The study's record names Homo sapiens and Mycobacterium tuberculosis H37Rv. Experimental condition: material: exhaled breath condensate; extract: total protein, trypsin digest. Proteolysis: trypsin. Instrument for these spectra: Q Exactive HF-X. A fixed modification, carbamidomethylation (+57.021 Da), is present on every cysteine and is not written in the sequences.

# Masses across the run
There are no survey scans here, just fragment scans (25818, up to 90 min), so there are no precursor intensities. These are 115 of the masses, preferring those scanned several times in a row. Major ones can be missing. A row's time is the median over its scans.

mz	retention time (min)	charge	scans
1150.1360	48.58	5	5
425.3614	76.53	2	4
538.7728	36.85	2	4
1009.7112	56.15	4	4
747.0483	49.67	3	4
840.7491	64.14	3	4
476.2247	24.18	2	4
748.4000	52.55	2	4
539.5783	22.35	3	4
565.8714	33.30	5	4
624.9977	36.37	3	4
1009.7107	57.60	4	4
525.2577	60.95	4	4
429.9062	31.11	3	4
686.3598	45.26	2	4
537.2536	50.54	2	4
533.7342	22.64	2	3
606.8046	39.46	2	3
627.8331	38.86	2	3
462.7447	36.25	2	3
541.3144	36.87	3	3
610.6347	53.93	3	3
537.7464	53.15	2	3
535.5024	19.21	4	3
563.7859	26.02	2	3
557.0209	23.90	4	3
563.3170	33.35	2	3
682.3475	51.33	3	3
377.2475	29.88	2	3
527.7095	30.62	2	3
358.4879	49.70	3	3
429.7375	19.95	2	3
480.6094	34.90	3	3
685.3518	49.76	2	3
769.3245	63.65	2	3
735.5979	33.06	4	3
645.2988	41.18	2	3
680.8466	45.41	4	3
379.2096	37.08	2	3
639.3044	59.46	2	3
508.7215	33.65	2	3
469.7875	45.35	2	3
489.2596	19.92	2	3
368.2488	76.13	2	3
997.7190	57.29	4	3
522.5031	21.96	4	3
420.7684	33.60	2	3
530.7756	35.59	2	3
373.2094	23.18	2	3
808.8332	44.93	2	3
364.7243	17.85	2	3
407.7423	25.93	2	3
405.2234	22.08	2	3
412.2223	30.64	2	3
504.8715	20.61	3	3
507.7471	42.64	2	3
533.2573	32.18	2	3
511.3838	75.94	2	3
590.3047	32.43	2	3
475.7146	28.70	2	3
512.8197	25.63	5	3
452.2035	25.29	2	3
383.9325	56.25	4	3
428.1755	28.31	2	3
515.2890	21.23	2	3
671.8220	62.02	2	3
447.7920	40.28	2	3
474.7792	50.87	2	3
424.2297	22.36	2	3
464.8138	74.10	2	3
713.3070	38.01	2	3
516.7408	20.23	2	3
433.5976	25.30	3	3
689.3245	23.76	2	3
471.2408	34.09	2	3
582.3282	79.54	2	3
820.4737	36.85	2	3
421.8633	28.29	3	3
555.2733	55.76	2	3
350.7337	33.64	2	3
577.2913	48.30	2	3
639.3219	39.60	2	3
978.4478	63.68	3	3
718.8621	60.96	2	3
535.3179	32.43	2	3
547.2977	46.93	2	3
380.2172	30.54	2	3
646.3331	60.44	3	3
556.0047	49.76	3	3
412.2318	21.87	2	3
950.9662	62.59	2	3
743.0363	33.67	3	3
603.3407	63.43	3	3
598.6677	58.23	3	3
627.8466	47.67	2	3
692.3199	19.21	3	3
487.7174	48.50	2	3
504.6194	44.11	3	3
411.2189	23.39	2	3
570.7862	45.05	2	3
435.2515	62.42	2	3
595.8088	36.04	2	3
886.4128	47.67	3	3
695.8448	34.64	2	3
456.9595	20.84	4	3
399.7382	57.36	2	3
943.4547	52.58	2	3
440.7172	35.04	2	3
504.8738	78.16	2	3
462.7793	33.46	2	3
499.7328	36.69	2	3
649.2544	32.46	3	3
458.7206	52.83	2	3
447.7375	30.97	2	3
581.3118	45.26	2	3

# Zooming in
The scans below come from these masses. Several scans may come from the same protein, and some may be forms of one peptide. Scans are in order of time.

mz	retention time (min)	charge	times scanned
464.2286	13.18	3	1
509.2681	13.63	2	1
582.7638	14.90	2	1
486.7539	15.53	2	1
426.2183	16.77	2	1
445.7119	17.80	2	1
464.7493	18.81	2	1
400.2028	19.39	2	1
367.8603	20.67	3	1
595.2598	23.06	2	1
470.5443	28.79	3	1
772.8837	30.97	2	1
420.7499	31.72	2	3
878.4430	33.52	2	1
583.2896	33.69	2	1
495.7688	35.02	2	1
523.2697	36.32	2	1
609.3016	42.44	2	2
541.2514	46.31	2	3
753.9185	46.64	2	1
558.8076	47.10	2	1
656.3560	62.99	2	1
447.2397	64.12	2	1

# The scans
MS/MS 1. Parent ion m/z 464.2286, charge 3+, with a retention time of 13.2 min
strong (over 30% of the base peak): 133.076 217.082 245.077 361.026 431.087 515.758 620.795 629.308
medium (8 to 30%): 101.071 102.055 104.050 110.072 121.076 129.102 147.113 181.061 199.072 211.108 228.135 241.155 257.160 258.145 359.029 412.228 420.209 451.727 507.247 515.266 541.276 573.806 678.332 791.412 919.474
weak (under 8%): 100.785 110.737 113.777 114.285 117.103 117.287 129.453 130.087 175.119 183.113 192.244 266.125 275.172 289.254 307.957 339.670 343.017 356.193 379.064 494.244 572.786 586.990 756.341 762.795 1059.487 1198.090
Matched peaks: imm(Q) (101.071); imm(E) (102.055); imm(H) (110.072); y1-H2O+ (129.102); y1-NH3+ (130.087); y1+ (147.113); a2+ (217.082); int VQ (228.135); b2+ (245.077); y2-H2O+ (257.160); y2-NH3+ (258.145); int HQ (266.125); y2+ (275.172); y5++ (339.670); int VQQ (356.193); y3+ (412.228); y7-NH3++ (451.727); y8-H2O++ (515.266); y8-NH3++ (515.758); y4+ (541.276); y9++ (573.806); y5+ (678.332); y6+ (791.412); y7+ (919.474)
Assignment: DEVQQLHEHQK 99%
Source protein: Polyketide synthase Pks13 (pks13, I6X8D2, Mycobacterium tuberculosis)

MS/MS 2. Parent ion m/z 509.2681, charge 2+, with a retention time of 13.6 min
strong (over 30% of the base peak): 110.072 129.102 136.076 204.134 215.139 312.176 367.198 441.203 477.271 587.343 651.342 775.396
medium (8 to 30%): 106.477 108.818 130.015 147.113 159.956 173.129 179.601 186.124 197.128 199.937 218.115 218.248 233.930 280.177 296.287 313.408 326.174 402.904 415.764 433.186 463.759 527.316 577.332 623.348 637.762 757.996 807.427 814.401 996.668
Matched peaks: imm(H) (110.072); y1-H2O+ (129.102); imm(Y) (136.076); y1+ (147.113); y2-H2O+ (186.124); y2+ (204.134); b5++ (326.174); y3+ (367.198); b3+ (441.203); precursor-CH4SO++ (477.271); y5+ (577.332); b5-CH4SO+ (587.343); a5+ (623.348); b5+ (651.342); b7-CH4SO+ (807.427); b6+ (814.401)
Assignment: M(ox)RHPLYGK 98%
Source protein: Small ribosomal subunit protein uS17 (rpsQ, P9WH51, Mycobacterium tuberculosis)

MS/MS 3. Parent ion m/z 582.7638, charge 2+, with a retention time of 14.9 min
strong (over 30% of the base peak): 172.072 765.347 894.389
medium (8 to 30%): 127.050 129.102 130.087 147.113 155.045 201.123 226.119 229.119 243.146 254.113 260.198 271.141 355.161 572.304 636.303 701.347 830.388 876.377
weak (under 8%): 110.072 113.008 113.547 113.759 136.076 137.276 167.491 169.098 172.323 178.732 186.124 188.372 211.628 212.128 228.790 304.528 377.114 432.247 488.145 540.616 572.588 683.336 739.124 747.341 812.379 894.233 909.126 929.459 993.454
Matched peaks: y1-H2O+ (129.102); y1-NH3+ (130.087); y1+ (147.113); b2-NH3+ (155.045); b2+ (172.072); int VE-CO (201.123); int VE (229.119); a3+ (243.146); b3-NH3+ (254.113); y2+ (260.198); b3+ (271.141); int GM(ox)GD (377.114); y4+ (432.247); y6-CH4SO+ (572.304); y6+ (636.303); y7-CH4SO+ (701.347); y7-H2O+ (747.341); y7+ (765.347); y8-CH4SO+ (830.388); y8-H2O+ (876.377); y8+ (894.389); y9-CH4SO+ (929.459); y9+ (993.454)
Assignment: GNVEEGM(ox)GDIK 99%
Source protein: Energy-dependent translational throttle protein EttA (ettA, P9WQK3, Mycobacterium tuberculosis)

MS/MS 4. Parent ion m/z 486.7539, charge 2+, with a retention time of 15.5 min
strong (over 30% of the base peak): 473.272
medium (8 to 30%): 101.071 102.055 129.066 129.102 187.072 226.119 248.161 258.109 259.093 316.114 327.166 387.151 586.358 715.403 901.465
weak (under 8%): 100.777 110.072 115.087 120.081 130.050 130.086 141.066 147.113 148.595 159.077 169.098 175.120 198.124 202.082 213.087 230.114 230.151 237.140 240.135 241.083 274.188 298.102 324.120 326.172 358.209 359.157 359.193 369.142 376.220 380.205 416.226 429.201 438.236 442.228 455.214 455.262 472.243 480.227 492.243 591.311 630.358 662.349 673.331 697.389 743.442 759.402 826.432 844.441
Matched peaks: a2+ (101.071); imm(E) (102.055); b2+ (129.066); y1-H2O+ (129.102); y1-NH3+ (130.086); y1+ (147.113); int GE-CO (159.077); int GE (187.072); int PQ-CO (198.124); int PQ (226.119); a3+ (230.114); y2-H2O+ (230.151); y4++ (237.140); int EE-H2O (241.083); y2+ (248.161); b3+ (258.109); int EE (259.093); int GEE-H2O (298.102); int GEE (316.114); int PQT (327.166); y3-H2O+ (358.209); a4+ (359.157); y3-NH3+ (359.193); b4-H2O+ (369.142); y3+ (376.220); b4+ (387.151); int GEEI (429.201); y8-H2O++ (442.228); y4-H2O+ (455.262); y4+ (473.272); y5+ (586.358); y6-H2O+ (697.389); y6+ (715.403); y7-H2O+ (826.432); y7+ (844.441); y8+ (901.465)
Assignment: AGEEIPQTK 99%
Source protein: Polyketide synthase Pks13 (pks13, I6X8D2, Mycobacterium tuberculosis)

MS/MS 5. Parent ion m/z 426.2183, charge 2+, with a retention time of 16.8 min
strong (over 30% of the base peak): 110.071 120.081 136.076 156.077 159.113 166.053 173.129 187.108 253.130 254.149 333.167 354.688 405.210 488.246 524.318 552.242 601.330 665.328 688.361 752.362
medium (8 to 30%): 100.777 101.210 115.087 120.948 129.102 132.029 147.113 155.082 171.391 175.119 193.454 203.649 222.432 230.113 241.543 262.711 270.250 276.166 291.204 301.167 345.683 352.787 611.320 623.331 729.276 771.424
Matched peaks: a2+ (159.113); y1+ (175.119); b2+ (187.108); y2+ (276.166); y5-CH4SO++ (301.167); y5++ (333.167); y3+ (405.210); y4-CH4SO+ (488.246); y4+ (552.242); y5-CH4SO+ (601.330); y5+ (665.328); y6-CH4SO+ (688.361); y6+ (752.362)
Assignment: VSLM(ox)ETR 99%
Source protein: Small ribosomal subunit protein uS17 (rpsQ, P9WH51, Mycobacterium tuberculosis)

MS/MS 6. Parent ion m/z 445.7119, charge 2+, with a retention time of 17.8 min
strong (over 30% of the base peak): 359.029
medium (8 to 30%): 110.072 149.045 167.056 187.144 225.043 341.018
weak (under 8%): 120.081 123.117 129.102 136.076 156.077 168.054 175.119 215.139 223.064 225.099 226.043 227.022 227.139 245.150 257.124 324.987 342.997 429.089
Matched peaks: imm(H) (110.072); imm(F) (120.081); imm(Y) (136.076); y1+ (156.077); b2+ (225.099); y2+ (257.124)
Assignment: HSVYFTH 25%
Source protein: Polyketide synthase Pks13 (pks13, I6X8D2, Mycobacterium tuberculosis), if the peptide is right

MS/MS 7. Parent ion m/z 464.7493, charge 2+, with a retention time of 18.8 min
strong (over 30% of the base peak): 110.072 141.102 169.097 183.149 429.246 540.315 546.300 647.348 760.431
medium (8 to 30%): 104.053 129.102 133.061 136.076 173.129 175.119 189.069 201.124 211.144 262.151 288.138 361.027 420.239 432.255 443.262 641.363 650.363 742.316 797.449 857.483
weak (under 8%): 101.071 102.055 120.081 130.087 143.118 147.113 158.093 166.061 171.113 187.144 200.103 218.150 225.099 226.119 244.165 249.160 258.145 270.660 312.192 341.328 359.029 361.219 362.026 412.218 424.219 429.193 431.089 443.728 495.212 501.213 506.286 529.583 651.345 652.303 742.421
Matched peaks: imm(Q) (101.071); imm(M) (104.053); y1-H2O+ (129.102); y1-NH3+ (130.087); y1+ (147.113); b2+ (189.069); y2-NH3+ (201.124); y2+ (218.150); int GVT (258.145); y5-NH3++ (262.151); y5++ (270.660); b3+ (288.138); int TPPQ (424.219); y4+ (443.262); y5+ (540.315); y6+ (641.363); y8+ (797.449)
Assignment: MGVTPPQAK 99%
Source protein: Chaperone MoxR1 (moxR1, Q79FN7, Mycobacterium tuberculosis)
Probable second peptide in the scan: APLTNAVSR, 2+, precursor 464.76. Ions: b2+ (169.097); y1+ (175.119); y3+ (361.219); y4+ (432.255); y5+ (546.300); y6+ (647.348); y7+ (760.431); y8+ (857.483)

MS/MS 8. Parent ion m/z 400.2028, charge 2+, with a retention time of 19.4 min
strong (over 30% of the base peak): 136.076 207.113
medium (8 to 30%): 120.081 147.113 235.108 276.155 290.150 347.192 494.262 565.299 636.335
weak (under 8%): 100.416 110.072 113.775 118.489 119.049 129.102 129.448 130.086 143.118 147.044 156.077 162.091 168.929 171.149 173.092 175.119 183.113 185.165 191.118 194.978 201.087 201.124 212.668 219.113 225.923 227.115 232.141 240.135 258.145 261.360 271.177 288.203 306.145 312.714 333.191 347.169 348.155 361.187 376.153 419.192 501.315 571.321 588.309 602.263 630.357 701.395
Matched peaks: imm(F) (120.081); y1-H2O+ (129.102); y1-NH3+ (130.086); imm(Y) (136.076); y1+ (147.113); int AE-CO (173.092); int AF-CO (191.118); int AE (201.087); a2+ (207.113); int AF (219.113); b2+ (235.108); y2-H2O+ (258.145); y2+ (276.155); int AAF (290.150); b3+ (306.145); y3+ (347.192); int FAE (348.155); int AAFA (361.187); int AFAE (419.192); y4+ (494.262); y5+ (565.299); y6+ (636.335)
Assignment: YAAFAEK 99%
Source protein: Polyketide synthase Pks13 (pks13, I6X8D2, Mycobacterium tuberculosis)

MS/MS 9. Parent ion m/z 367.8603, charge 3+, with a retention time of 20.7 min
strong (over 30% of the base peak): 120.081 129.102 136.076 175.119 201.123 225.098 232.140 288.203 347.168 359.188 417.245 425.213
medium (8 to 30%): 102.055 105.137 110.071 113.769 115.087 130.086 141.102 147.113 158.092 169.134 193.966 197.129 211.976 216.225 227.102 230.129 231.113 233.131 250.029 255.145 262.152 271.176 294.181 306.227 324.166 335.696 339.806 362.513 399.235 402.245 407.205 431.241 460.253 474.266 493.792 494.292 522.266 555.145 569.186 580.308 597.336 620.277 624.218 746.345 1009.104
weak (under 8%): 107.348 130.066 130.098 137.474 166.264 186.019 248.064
Matched peaks: imm(E) (102.055); imm(H) (110.071); imm(Y) (136.076); y1-NH3+ (158.092); y1+ (175.119); b2+ (225.098); y2-NH3+ (271.176); y2+ (288.203); b3+ (324.166); y3-H2O+ (399.235); b4-H2O+ (407.205); y3+ (417.245); b4+ (425.213); b5+ (522.266); y4+ (580.308)
Assignment: SHVTPYELR 99%
Source protein: Glutamine synthetase (glnA2, P9WN37, Mycobacterium tuberculosis)

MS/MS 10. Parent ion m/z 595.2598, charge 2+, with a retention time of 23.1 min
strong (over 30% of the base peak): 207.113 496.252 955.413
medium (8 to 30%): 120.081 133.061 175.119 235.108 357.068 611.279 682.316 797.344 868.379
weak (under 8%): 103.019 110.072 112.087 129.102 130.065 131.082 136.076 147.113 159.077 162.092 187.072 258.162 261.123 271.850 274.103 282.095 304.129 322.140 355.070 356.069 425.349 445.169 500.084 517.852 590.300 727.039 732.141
Matched peaks: imm(R-NH3) (112.087); imm(F) (120.081); int SA-CO (131.082); imm(Y) (136.076); int SA (159.077); y1+ (175.119); int AD (187.072); a2+ (207.113); b2+ (235.108); int SAD (274.103); b3-H2O+ (304.129); b3+ (322.140); y4+ (496.252); y5+ (611.279); y6+ (682.316); y7+ (797.344); y8+ (868.379); y9+ (955.413)
Assignment: SFSADADGYTR 99%
Source protein: Polyketide synthase Pks13 (pks13, I6X8D2, Mycobacterium tuberculosis)

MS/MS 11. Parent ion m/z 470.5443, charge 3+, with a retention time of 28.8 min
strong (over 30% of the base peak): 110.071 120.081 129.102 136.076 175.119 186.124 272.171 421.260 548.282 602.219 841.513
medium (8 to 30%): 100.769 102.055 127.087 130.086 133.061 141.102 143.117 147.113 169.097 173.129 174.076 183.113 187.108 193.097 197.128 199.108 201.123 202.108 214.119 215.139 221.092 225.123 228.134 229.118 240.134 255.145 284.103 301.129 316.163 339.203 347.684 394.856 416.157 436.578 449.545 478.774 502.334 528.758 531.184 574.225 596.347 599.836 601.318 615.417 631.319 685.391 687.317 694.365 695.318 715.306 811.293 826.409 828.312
Matched peaks: imm(E) (102.055); imm(H) (110.071); imm(F) (120.081); imm(Y) (136.076); y1+ (175.119); y2-NH3+ (255.145); y2+ (272.171); b2+ (301.129); b3+ (416.157); b4+ (531.184); y4+ (548.282); a5+ (574.225); b5+ (602.219); y5-CH4SO+ (631.319); y5+ (695.318); b6+ (715.306)
Assignment: YHDDAIM(ox)FEPR 99%
Source protein: Polyketide synthase Pks13 (pks13, I6X8D2, Mycobacterium tuberculosis)

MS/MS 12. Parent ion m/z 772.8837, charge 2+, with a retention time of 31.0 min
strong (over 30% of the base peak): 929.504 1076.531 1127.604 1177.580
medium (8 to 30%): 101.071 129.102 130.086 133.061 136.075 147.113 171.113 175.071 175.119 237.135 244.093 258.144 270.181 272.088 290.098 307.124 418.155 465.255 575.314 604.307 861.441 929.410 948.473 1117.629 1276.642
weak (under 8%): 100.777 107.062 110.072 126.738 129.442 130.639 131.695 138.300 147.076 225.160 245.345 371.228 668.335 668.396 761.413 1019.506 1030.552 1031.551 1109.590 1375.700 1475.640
Matched peaks: imm(Q) (101.071); a2+ (147.076); int VA (171.113); b2+ (175.071); y1+ (175.119); int DQ (244.093); int ASV (258.144); b3-H2O+ (272.088); b3+ (290.098); b4+ (418.155); y9++ (465.255); y5+ (575.314); y7+ (761.413); y9+ (929.504); y10+ (1030.552); y10+ isotope (1031.551); y11-H2O+ (1109.590); y11+ (1127.604)
Assignment: SSDQPTPASVAETVR 99%
Source protein: Secreted protein (Rv1006, O05592, Mycobacterium tuberculosis)

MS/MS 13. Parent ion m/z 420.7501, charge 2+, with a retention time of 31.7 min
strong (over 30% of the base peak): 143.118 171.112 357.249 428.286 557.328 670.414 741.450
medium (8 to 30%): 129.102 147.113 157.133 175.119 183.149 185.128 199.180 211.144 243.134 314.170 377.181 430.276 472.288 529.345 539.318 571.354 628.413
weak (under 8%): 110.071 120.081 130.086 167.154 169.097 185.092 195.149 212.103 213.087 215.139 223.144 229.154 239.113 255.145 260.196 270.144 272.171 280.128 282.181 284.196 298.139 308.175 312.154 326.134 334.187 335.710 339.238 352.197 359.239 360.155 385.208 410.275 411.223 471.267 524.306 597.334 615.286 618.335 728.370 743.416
Matched peaks: y1+ (175.119); a2+ (185.092); b2+ (213.087); b3+ (312.154); y3+ (359.239); b4+ (411.223); y4+ (430.276); y5+ (529.345); y6+ (628.413)
Assignment: DPVVAALR 90%
Source protein: Secreted protein (Rv1006, O05592, Mycobacterium tuberculosis)

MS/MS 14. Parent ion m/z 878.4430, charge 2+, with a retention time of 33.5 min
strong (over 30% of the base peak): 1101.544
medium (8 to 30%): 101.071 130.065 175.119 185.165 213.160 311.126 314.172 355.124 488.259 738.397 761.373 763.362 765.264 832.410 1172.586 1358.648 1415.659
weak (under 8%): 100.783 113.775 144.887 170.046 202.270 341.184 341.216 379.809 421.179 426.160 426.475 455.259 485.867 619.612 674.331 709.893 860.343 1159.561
Matched peaks: imm(Q) (101.071); y1+ (175.119); a2+ (185.165); b2+ (213.160); int APTA (341.184); b3+ (341.216); b5+ (455.259); y5+ (488.259); y6+ (674.331); y7+ (761.373); y16-H2O++ (763.362); y8+ (832.410); y11+ (1101.544); y12+ (1172.586); y14+ (1358.648); y15+ (1415.659)
Assignment: LVQGGEAPTAASWGAANR 99%
Source protein: Glutamine synthetase (glnA2, P9WN37, Mycobacterium tuberculosis)

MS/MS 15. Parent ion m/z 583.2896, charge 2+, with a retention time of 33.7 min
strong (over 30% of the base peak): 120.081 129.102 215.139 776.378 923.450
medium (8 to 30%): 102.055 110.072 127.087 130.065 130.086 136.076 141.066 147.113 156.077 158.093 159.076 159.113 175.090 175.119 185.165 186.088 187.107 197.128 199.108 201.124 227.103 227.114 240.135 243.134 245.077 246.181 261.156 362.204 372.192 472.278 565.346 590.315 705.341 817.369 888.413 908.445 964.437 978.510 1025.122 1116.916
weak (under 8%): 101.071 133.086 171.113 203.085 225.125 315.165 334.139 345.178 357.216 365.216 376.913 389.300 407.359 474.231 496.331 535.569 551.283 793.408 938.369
Matched peaks: a1+ (102.055); imm(F) (120.081); y1-H2O+ (129.102); y1-NH3+ (130.086); y1+ (147.113); int VT (201.124); a2+ (215.139); b2-H2O+ (225.125); b2+ (243.134); int DE (245.077); y2+ (261.156); int VTN (315.165); int FAD (334.139); y3-NH3+ (345.178); y3+ (362.204); b3-H2O+ (372.192); y5+ (590.315); y6+ (705.341); y7+ (776.378); y8+ (923.450)
Assignment: ELFADEVTNK 99%
Source protein: Secreted protein (Rv1006, O05592, Mycobacterium tuberculosis)

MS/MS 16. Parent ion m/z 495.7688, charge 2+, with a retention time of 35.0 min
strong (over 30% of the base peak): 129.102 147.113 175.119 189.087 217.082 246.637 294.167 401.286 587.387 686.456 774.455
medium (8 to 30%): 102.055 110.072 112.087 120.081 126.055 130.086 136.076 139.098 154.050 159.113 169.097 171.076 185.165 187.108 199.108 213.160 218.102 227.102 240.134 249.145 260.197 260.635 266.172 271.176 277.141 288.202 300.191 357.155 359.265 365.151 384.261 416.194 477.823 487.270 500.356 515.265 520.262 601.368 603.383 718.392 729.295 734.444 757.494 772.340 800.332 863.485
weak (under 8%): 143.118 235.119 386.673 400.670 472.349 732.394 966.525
Matched peaks: imm(E) (102.055); y1-H2O+ (129.102); y1-NH3+ (130.086); y1+ (147.113); a2+ (189.087); b2+ (217.082); y2+ (260.197); y3+ (359.265); y4+ (472.349); y8+ (774.455)
Assignment: SEGGGMLVLK 99%
Source protein: Polyketide synthase Pks13 (pks13, I6X8D2, Mycobacterium tuberculosis)

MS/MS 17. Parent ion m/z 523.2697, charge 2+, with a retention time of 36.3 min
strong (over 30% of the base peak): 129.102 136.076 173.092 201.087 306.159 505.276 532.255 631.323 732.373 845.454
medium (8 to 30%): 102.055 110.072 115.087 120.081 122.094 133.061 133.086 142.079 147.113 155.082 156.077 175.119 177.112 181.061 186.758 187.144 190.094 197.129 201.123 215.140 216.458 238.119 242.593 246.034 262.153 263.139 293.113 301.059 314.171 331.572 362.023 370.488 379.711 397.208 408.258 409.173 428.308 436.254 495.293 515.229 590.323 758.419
Matched peaks: imm(E) (102.055); a2+ (173.092); y1+ (175.119); int LT-CO (187.144); int VP (197.129); b2+ (201.087); int TV (201.123); int LT (215.140); y2+ (306.159); b3+ (314.171); b4-H2O+ (397.208); y4-NH3+ (515.229); y4+ (532.255); y5+ (631.323); y6+ (732.373); y7+ (845.454)
Assignment: AELTVPEMR 99%
Source protein: Polyketide synthase Pks13 (pks13, I6X8D2, Mycobacterium tuberculosis)

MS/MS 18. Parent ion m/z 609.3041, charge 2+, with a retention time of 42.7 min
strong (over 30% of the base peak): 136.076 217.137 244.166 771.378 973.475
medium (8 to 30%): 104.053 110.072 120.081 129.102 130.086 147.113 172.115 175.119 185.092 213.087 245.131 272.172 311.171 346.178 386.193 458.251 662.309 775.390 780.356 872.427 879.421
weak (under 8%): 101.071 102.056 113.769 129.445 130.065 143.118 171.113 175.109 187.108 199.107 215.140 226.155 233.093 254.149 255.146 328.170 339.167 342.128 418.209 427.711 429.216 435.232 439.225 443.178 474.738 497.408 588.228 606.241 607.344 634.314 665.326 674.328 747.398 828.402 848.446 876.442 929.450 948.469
Matched peaks: imm(M) (104.053); int TP-CO (171.113); y1+ (175.119); int TP (199.107); int IT (215.140); a2+ (217.137); b2+ (245.131); y2-NH3+ (255.146); y2+ (272.172); b3-H2O+ (328.170); b3+ (346.178); y6++ (386.193); y7-H2O++ (427.711); b4-H2O+ (429.216); y3+ (458.251); y5+ (674.328); y6+ (771.378); y7+ (872.427); y8+ (973.475)
Assignment: MITTPTDWPR 99%
Source protein: Polyketide synthase Pks13 (pks13, I6X8D2, Mycobacterium tuberculosis)

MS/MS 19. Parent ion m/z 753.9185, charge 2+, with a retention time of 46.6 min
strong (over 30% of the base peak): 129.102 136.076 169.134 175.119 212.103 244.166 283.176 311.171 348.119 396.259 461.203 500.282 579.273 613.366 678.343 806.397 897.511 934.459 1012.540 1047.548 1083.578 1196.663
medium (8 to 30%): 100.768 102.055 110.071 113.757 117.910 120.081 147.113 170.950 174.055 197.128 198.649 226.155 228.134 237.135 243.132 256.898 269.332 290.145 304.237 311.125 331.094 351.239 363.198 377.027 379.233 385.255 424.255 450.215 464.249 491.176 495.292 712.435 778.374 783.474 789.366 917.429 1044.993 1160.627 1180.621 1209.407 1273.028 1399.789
Matched peaks: imm(E) (102.055); y1+ (175.119); b3+ (212.103); a4+ (283.176); b4+ (311.171); a5+ (396.259); b5+ (424.255); b6+ (495.292); y4+ (500.282); y5+ (613.366); y6+ (712.435); b9-NH3+ (778.374); y7+ (783.474); y8+ (897.511); y9+ (1012.540); y10+ (1083.578); y11+ (1196.663)
Assignment: GGPVLADNAVIPVER 99%
Source protein: Mce-family protein Mce1D (mce1D, O07416, Mycobacterium tuberculosis)

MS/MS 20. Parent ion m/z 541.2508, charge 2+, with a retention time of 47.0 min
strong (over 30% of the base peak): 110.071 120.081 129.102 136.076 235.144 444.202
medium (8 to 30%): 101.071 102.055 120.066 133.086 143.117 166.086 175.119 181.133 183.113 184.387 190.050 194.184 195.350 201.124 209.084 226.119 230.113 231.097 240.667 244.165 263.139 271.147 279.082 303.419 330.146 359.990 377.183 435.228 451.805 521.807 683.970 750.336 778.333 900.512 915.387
Matched peaks: no assignments
Assignment: unidentified

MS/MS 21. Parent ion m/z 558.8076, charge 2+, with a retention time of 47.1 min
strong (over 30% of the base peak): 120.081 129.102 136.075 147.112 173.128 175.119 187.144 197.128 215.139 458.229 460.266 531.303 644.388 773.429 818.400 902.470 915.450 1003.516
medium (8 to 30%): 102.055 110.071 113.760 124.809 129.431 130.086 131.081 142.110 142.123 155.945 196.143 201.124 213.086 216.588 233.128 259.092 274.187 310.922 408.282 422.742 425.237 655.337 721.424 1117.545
Matched peaks: imm(E) (102.055); y1+ (175.119); a2+ (187.144); b2-H2O+ (197.128); b2+ (215.139); int EE (259.092); y2+ (274.187); y3+ (460.266); y4+ (531.303); y5+ (644.388); y6+ (773.429); y7+ (902.470); y8+ (1003.516)
Assignment: LTEELAWVR 99%
Source protein: Energy-dependent translational throttle protein EttA (ettA, P9WQK3, Mycobacterium tuberculosis)

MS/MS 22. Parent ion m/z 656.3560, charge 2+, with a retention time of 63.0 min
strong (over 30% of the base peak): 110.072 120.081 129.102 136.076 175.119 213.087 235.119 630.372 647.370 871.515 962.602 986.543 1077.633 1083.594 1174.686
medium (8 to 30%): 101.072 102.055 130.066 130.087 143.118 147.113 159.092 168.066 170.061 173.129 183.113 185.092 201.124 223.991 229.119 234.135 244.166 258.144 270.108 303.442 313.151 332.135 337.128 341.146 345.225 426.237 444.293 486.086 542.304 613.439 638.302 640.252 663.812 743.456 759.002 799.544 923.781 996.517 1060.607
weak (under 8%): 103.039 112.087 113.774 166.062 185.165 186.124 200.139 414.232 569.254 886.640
Matched peaks: imm(R-NH3) (112.087); imm(W) (159.092); y1+ (175.119); a2+ (201.124); b2+ (229.119); int PDG (270.108); int PDGA (341.146); y3+ (345.225); y4+ (444.293); y10++ (542.304); b6+ (569.254); y5+ (630.372); y6+ (743.456); y8+ (871.515); y9+ (986.543); y10+ (1083.594)
Assignment: IDPDGAIWVLGR 99%
Source protein: Acetyl-coenzyme A synthetase (acsA, P9WQD1, Mycobacterium tuberculosis)

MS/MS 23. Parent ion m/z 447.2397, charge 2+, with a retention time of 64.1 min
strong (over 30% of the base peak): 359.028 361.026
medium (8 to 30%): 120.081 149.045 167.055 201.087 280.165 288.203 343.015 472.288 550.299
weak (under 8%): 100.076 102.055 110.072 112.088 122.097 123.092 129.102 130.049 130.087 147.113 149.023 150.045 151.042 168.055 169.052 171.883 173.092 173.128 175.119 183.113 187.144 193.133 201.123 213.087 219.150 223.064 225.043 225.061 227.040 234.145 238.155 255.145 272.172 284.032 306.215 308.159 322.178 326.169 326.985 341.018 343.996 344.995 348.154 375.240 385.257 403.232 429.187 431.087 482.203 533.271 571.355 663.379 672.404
Matched peaks: a1+ (102.055); imm(R-NH3) (112.088); imm(F) (120.081); b1+ (130.049); y1+ (175.119); b2-H2O+ (213.087); y2+ (288.203); b3-H2O+ (326.169); y3+ (403.232); y4-NH3+ (533.271); y4+ (550.299); y5+ (663.379)
Assignment: (ac)-STIFDIR 99%
Source protein: Mce-family protein Mce1D (mce1D, O07416, Mycobacterium tuberculosis)

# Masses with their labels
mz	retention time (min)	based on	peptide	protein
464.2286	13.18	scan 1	DEVQQLHEHQK	pks13
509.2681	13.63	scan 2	M(ox)RHPLYGK	rpsQ
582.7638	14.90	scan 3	GNVEEGM(ox)GDIK	ettA
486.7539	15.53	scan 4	AGEEIPQTK	pks13
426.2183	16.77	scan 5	VSLM(ox)ETR	rpsQ
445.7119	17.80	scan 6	HSVYFTH (only a guess)	pks13, if the peptide is right
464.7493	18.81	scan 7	MGVTPPQAK	moxR1
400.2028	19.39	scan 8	YAAFAEK	pks13
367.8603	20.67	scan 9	SHVTPYELR	glnA2
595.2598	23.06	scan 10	SFSADADGYTR	pks13
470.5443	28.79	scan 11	YHDDAIM(ox)FEPR	pks13
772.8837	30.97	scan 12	SSDQPTPASVAETVR	Secreted protein (O05592)
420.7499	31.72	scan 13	DPVVAALR	Secreted protein (O05592)
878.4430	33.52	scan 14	LVQGGEAPTAASWGAANR	glnA2
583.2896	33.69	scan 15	ELFADEVTNK	Secreted protein (O05592)
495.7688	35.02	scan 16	SEGGGMLVLK	pks13
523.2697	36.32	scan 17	AELTVPEMR	pks13
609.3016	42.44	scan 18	MITTPTDWPR	pks13
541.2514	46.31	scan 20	not assigned	-
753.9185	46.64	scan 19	GGPVLADNAVIPVER	mce1D
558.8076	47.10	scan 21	LTEELAWVR	ettA
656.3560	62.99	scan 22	IDPDGAIWVLGR	acsA
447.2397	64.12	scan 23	(ac)-STIFDIR	mce1D

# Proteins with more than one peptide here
- Scans 1, 4, 8, 10, 11, 16, 17 and 18: 8 peptides of Polyketide synthase Pks13 (pks13, I6X8D2, Mycobacterium tuberculosis). These scans cover residues 16-24, 341-361, 507-516, 1310-1320, 1564-1572, 1582-1588 and 1663-1673 of its 1733 residues. Scan 6 may belong here too.
- Scans 2 and 5: 2 peptides of Small ribosomal subunit protein uS17 (rpsQ, P9WH51, Mycobacterium tuberculosis). These scans cover residues 81-88 and 111-117 of its 135 residues.
- Scans 3 and 21: 2 peptides of Energy-dependent translational throttle protein EttA (ettA, P9WQK3, Mycobacterium tuberculosis). These scans cover residues 87-97 and 266-274 of its 558 residues.
- Scans 9 and 14: 2 peptides of Glutamine synthetase (glnA2, P9WN37, Mycobacterium tuberculosis). These scans cover residues 299-316 and 433-441 of its 446 residues.
- Scans 12, 13 and 15: 3 peptides of Secreted protein (Rv1006, O05592, Mycobacterium tuberculosis). These scans cover residues 295-304, 338-345 and 487-501 of its 567 residues.
- Scans 19 and 23: 2 peptides of Mce-family protein Mce1D (mce1D, O07416, Mycobacterium tuberculosis). These scans cover residues 2-8 and 124-138 of its 530 residues.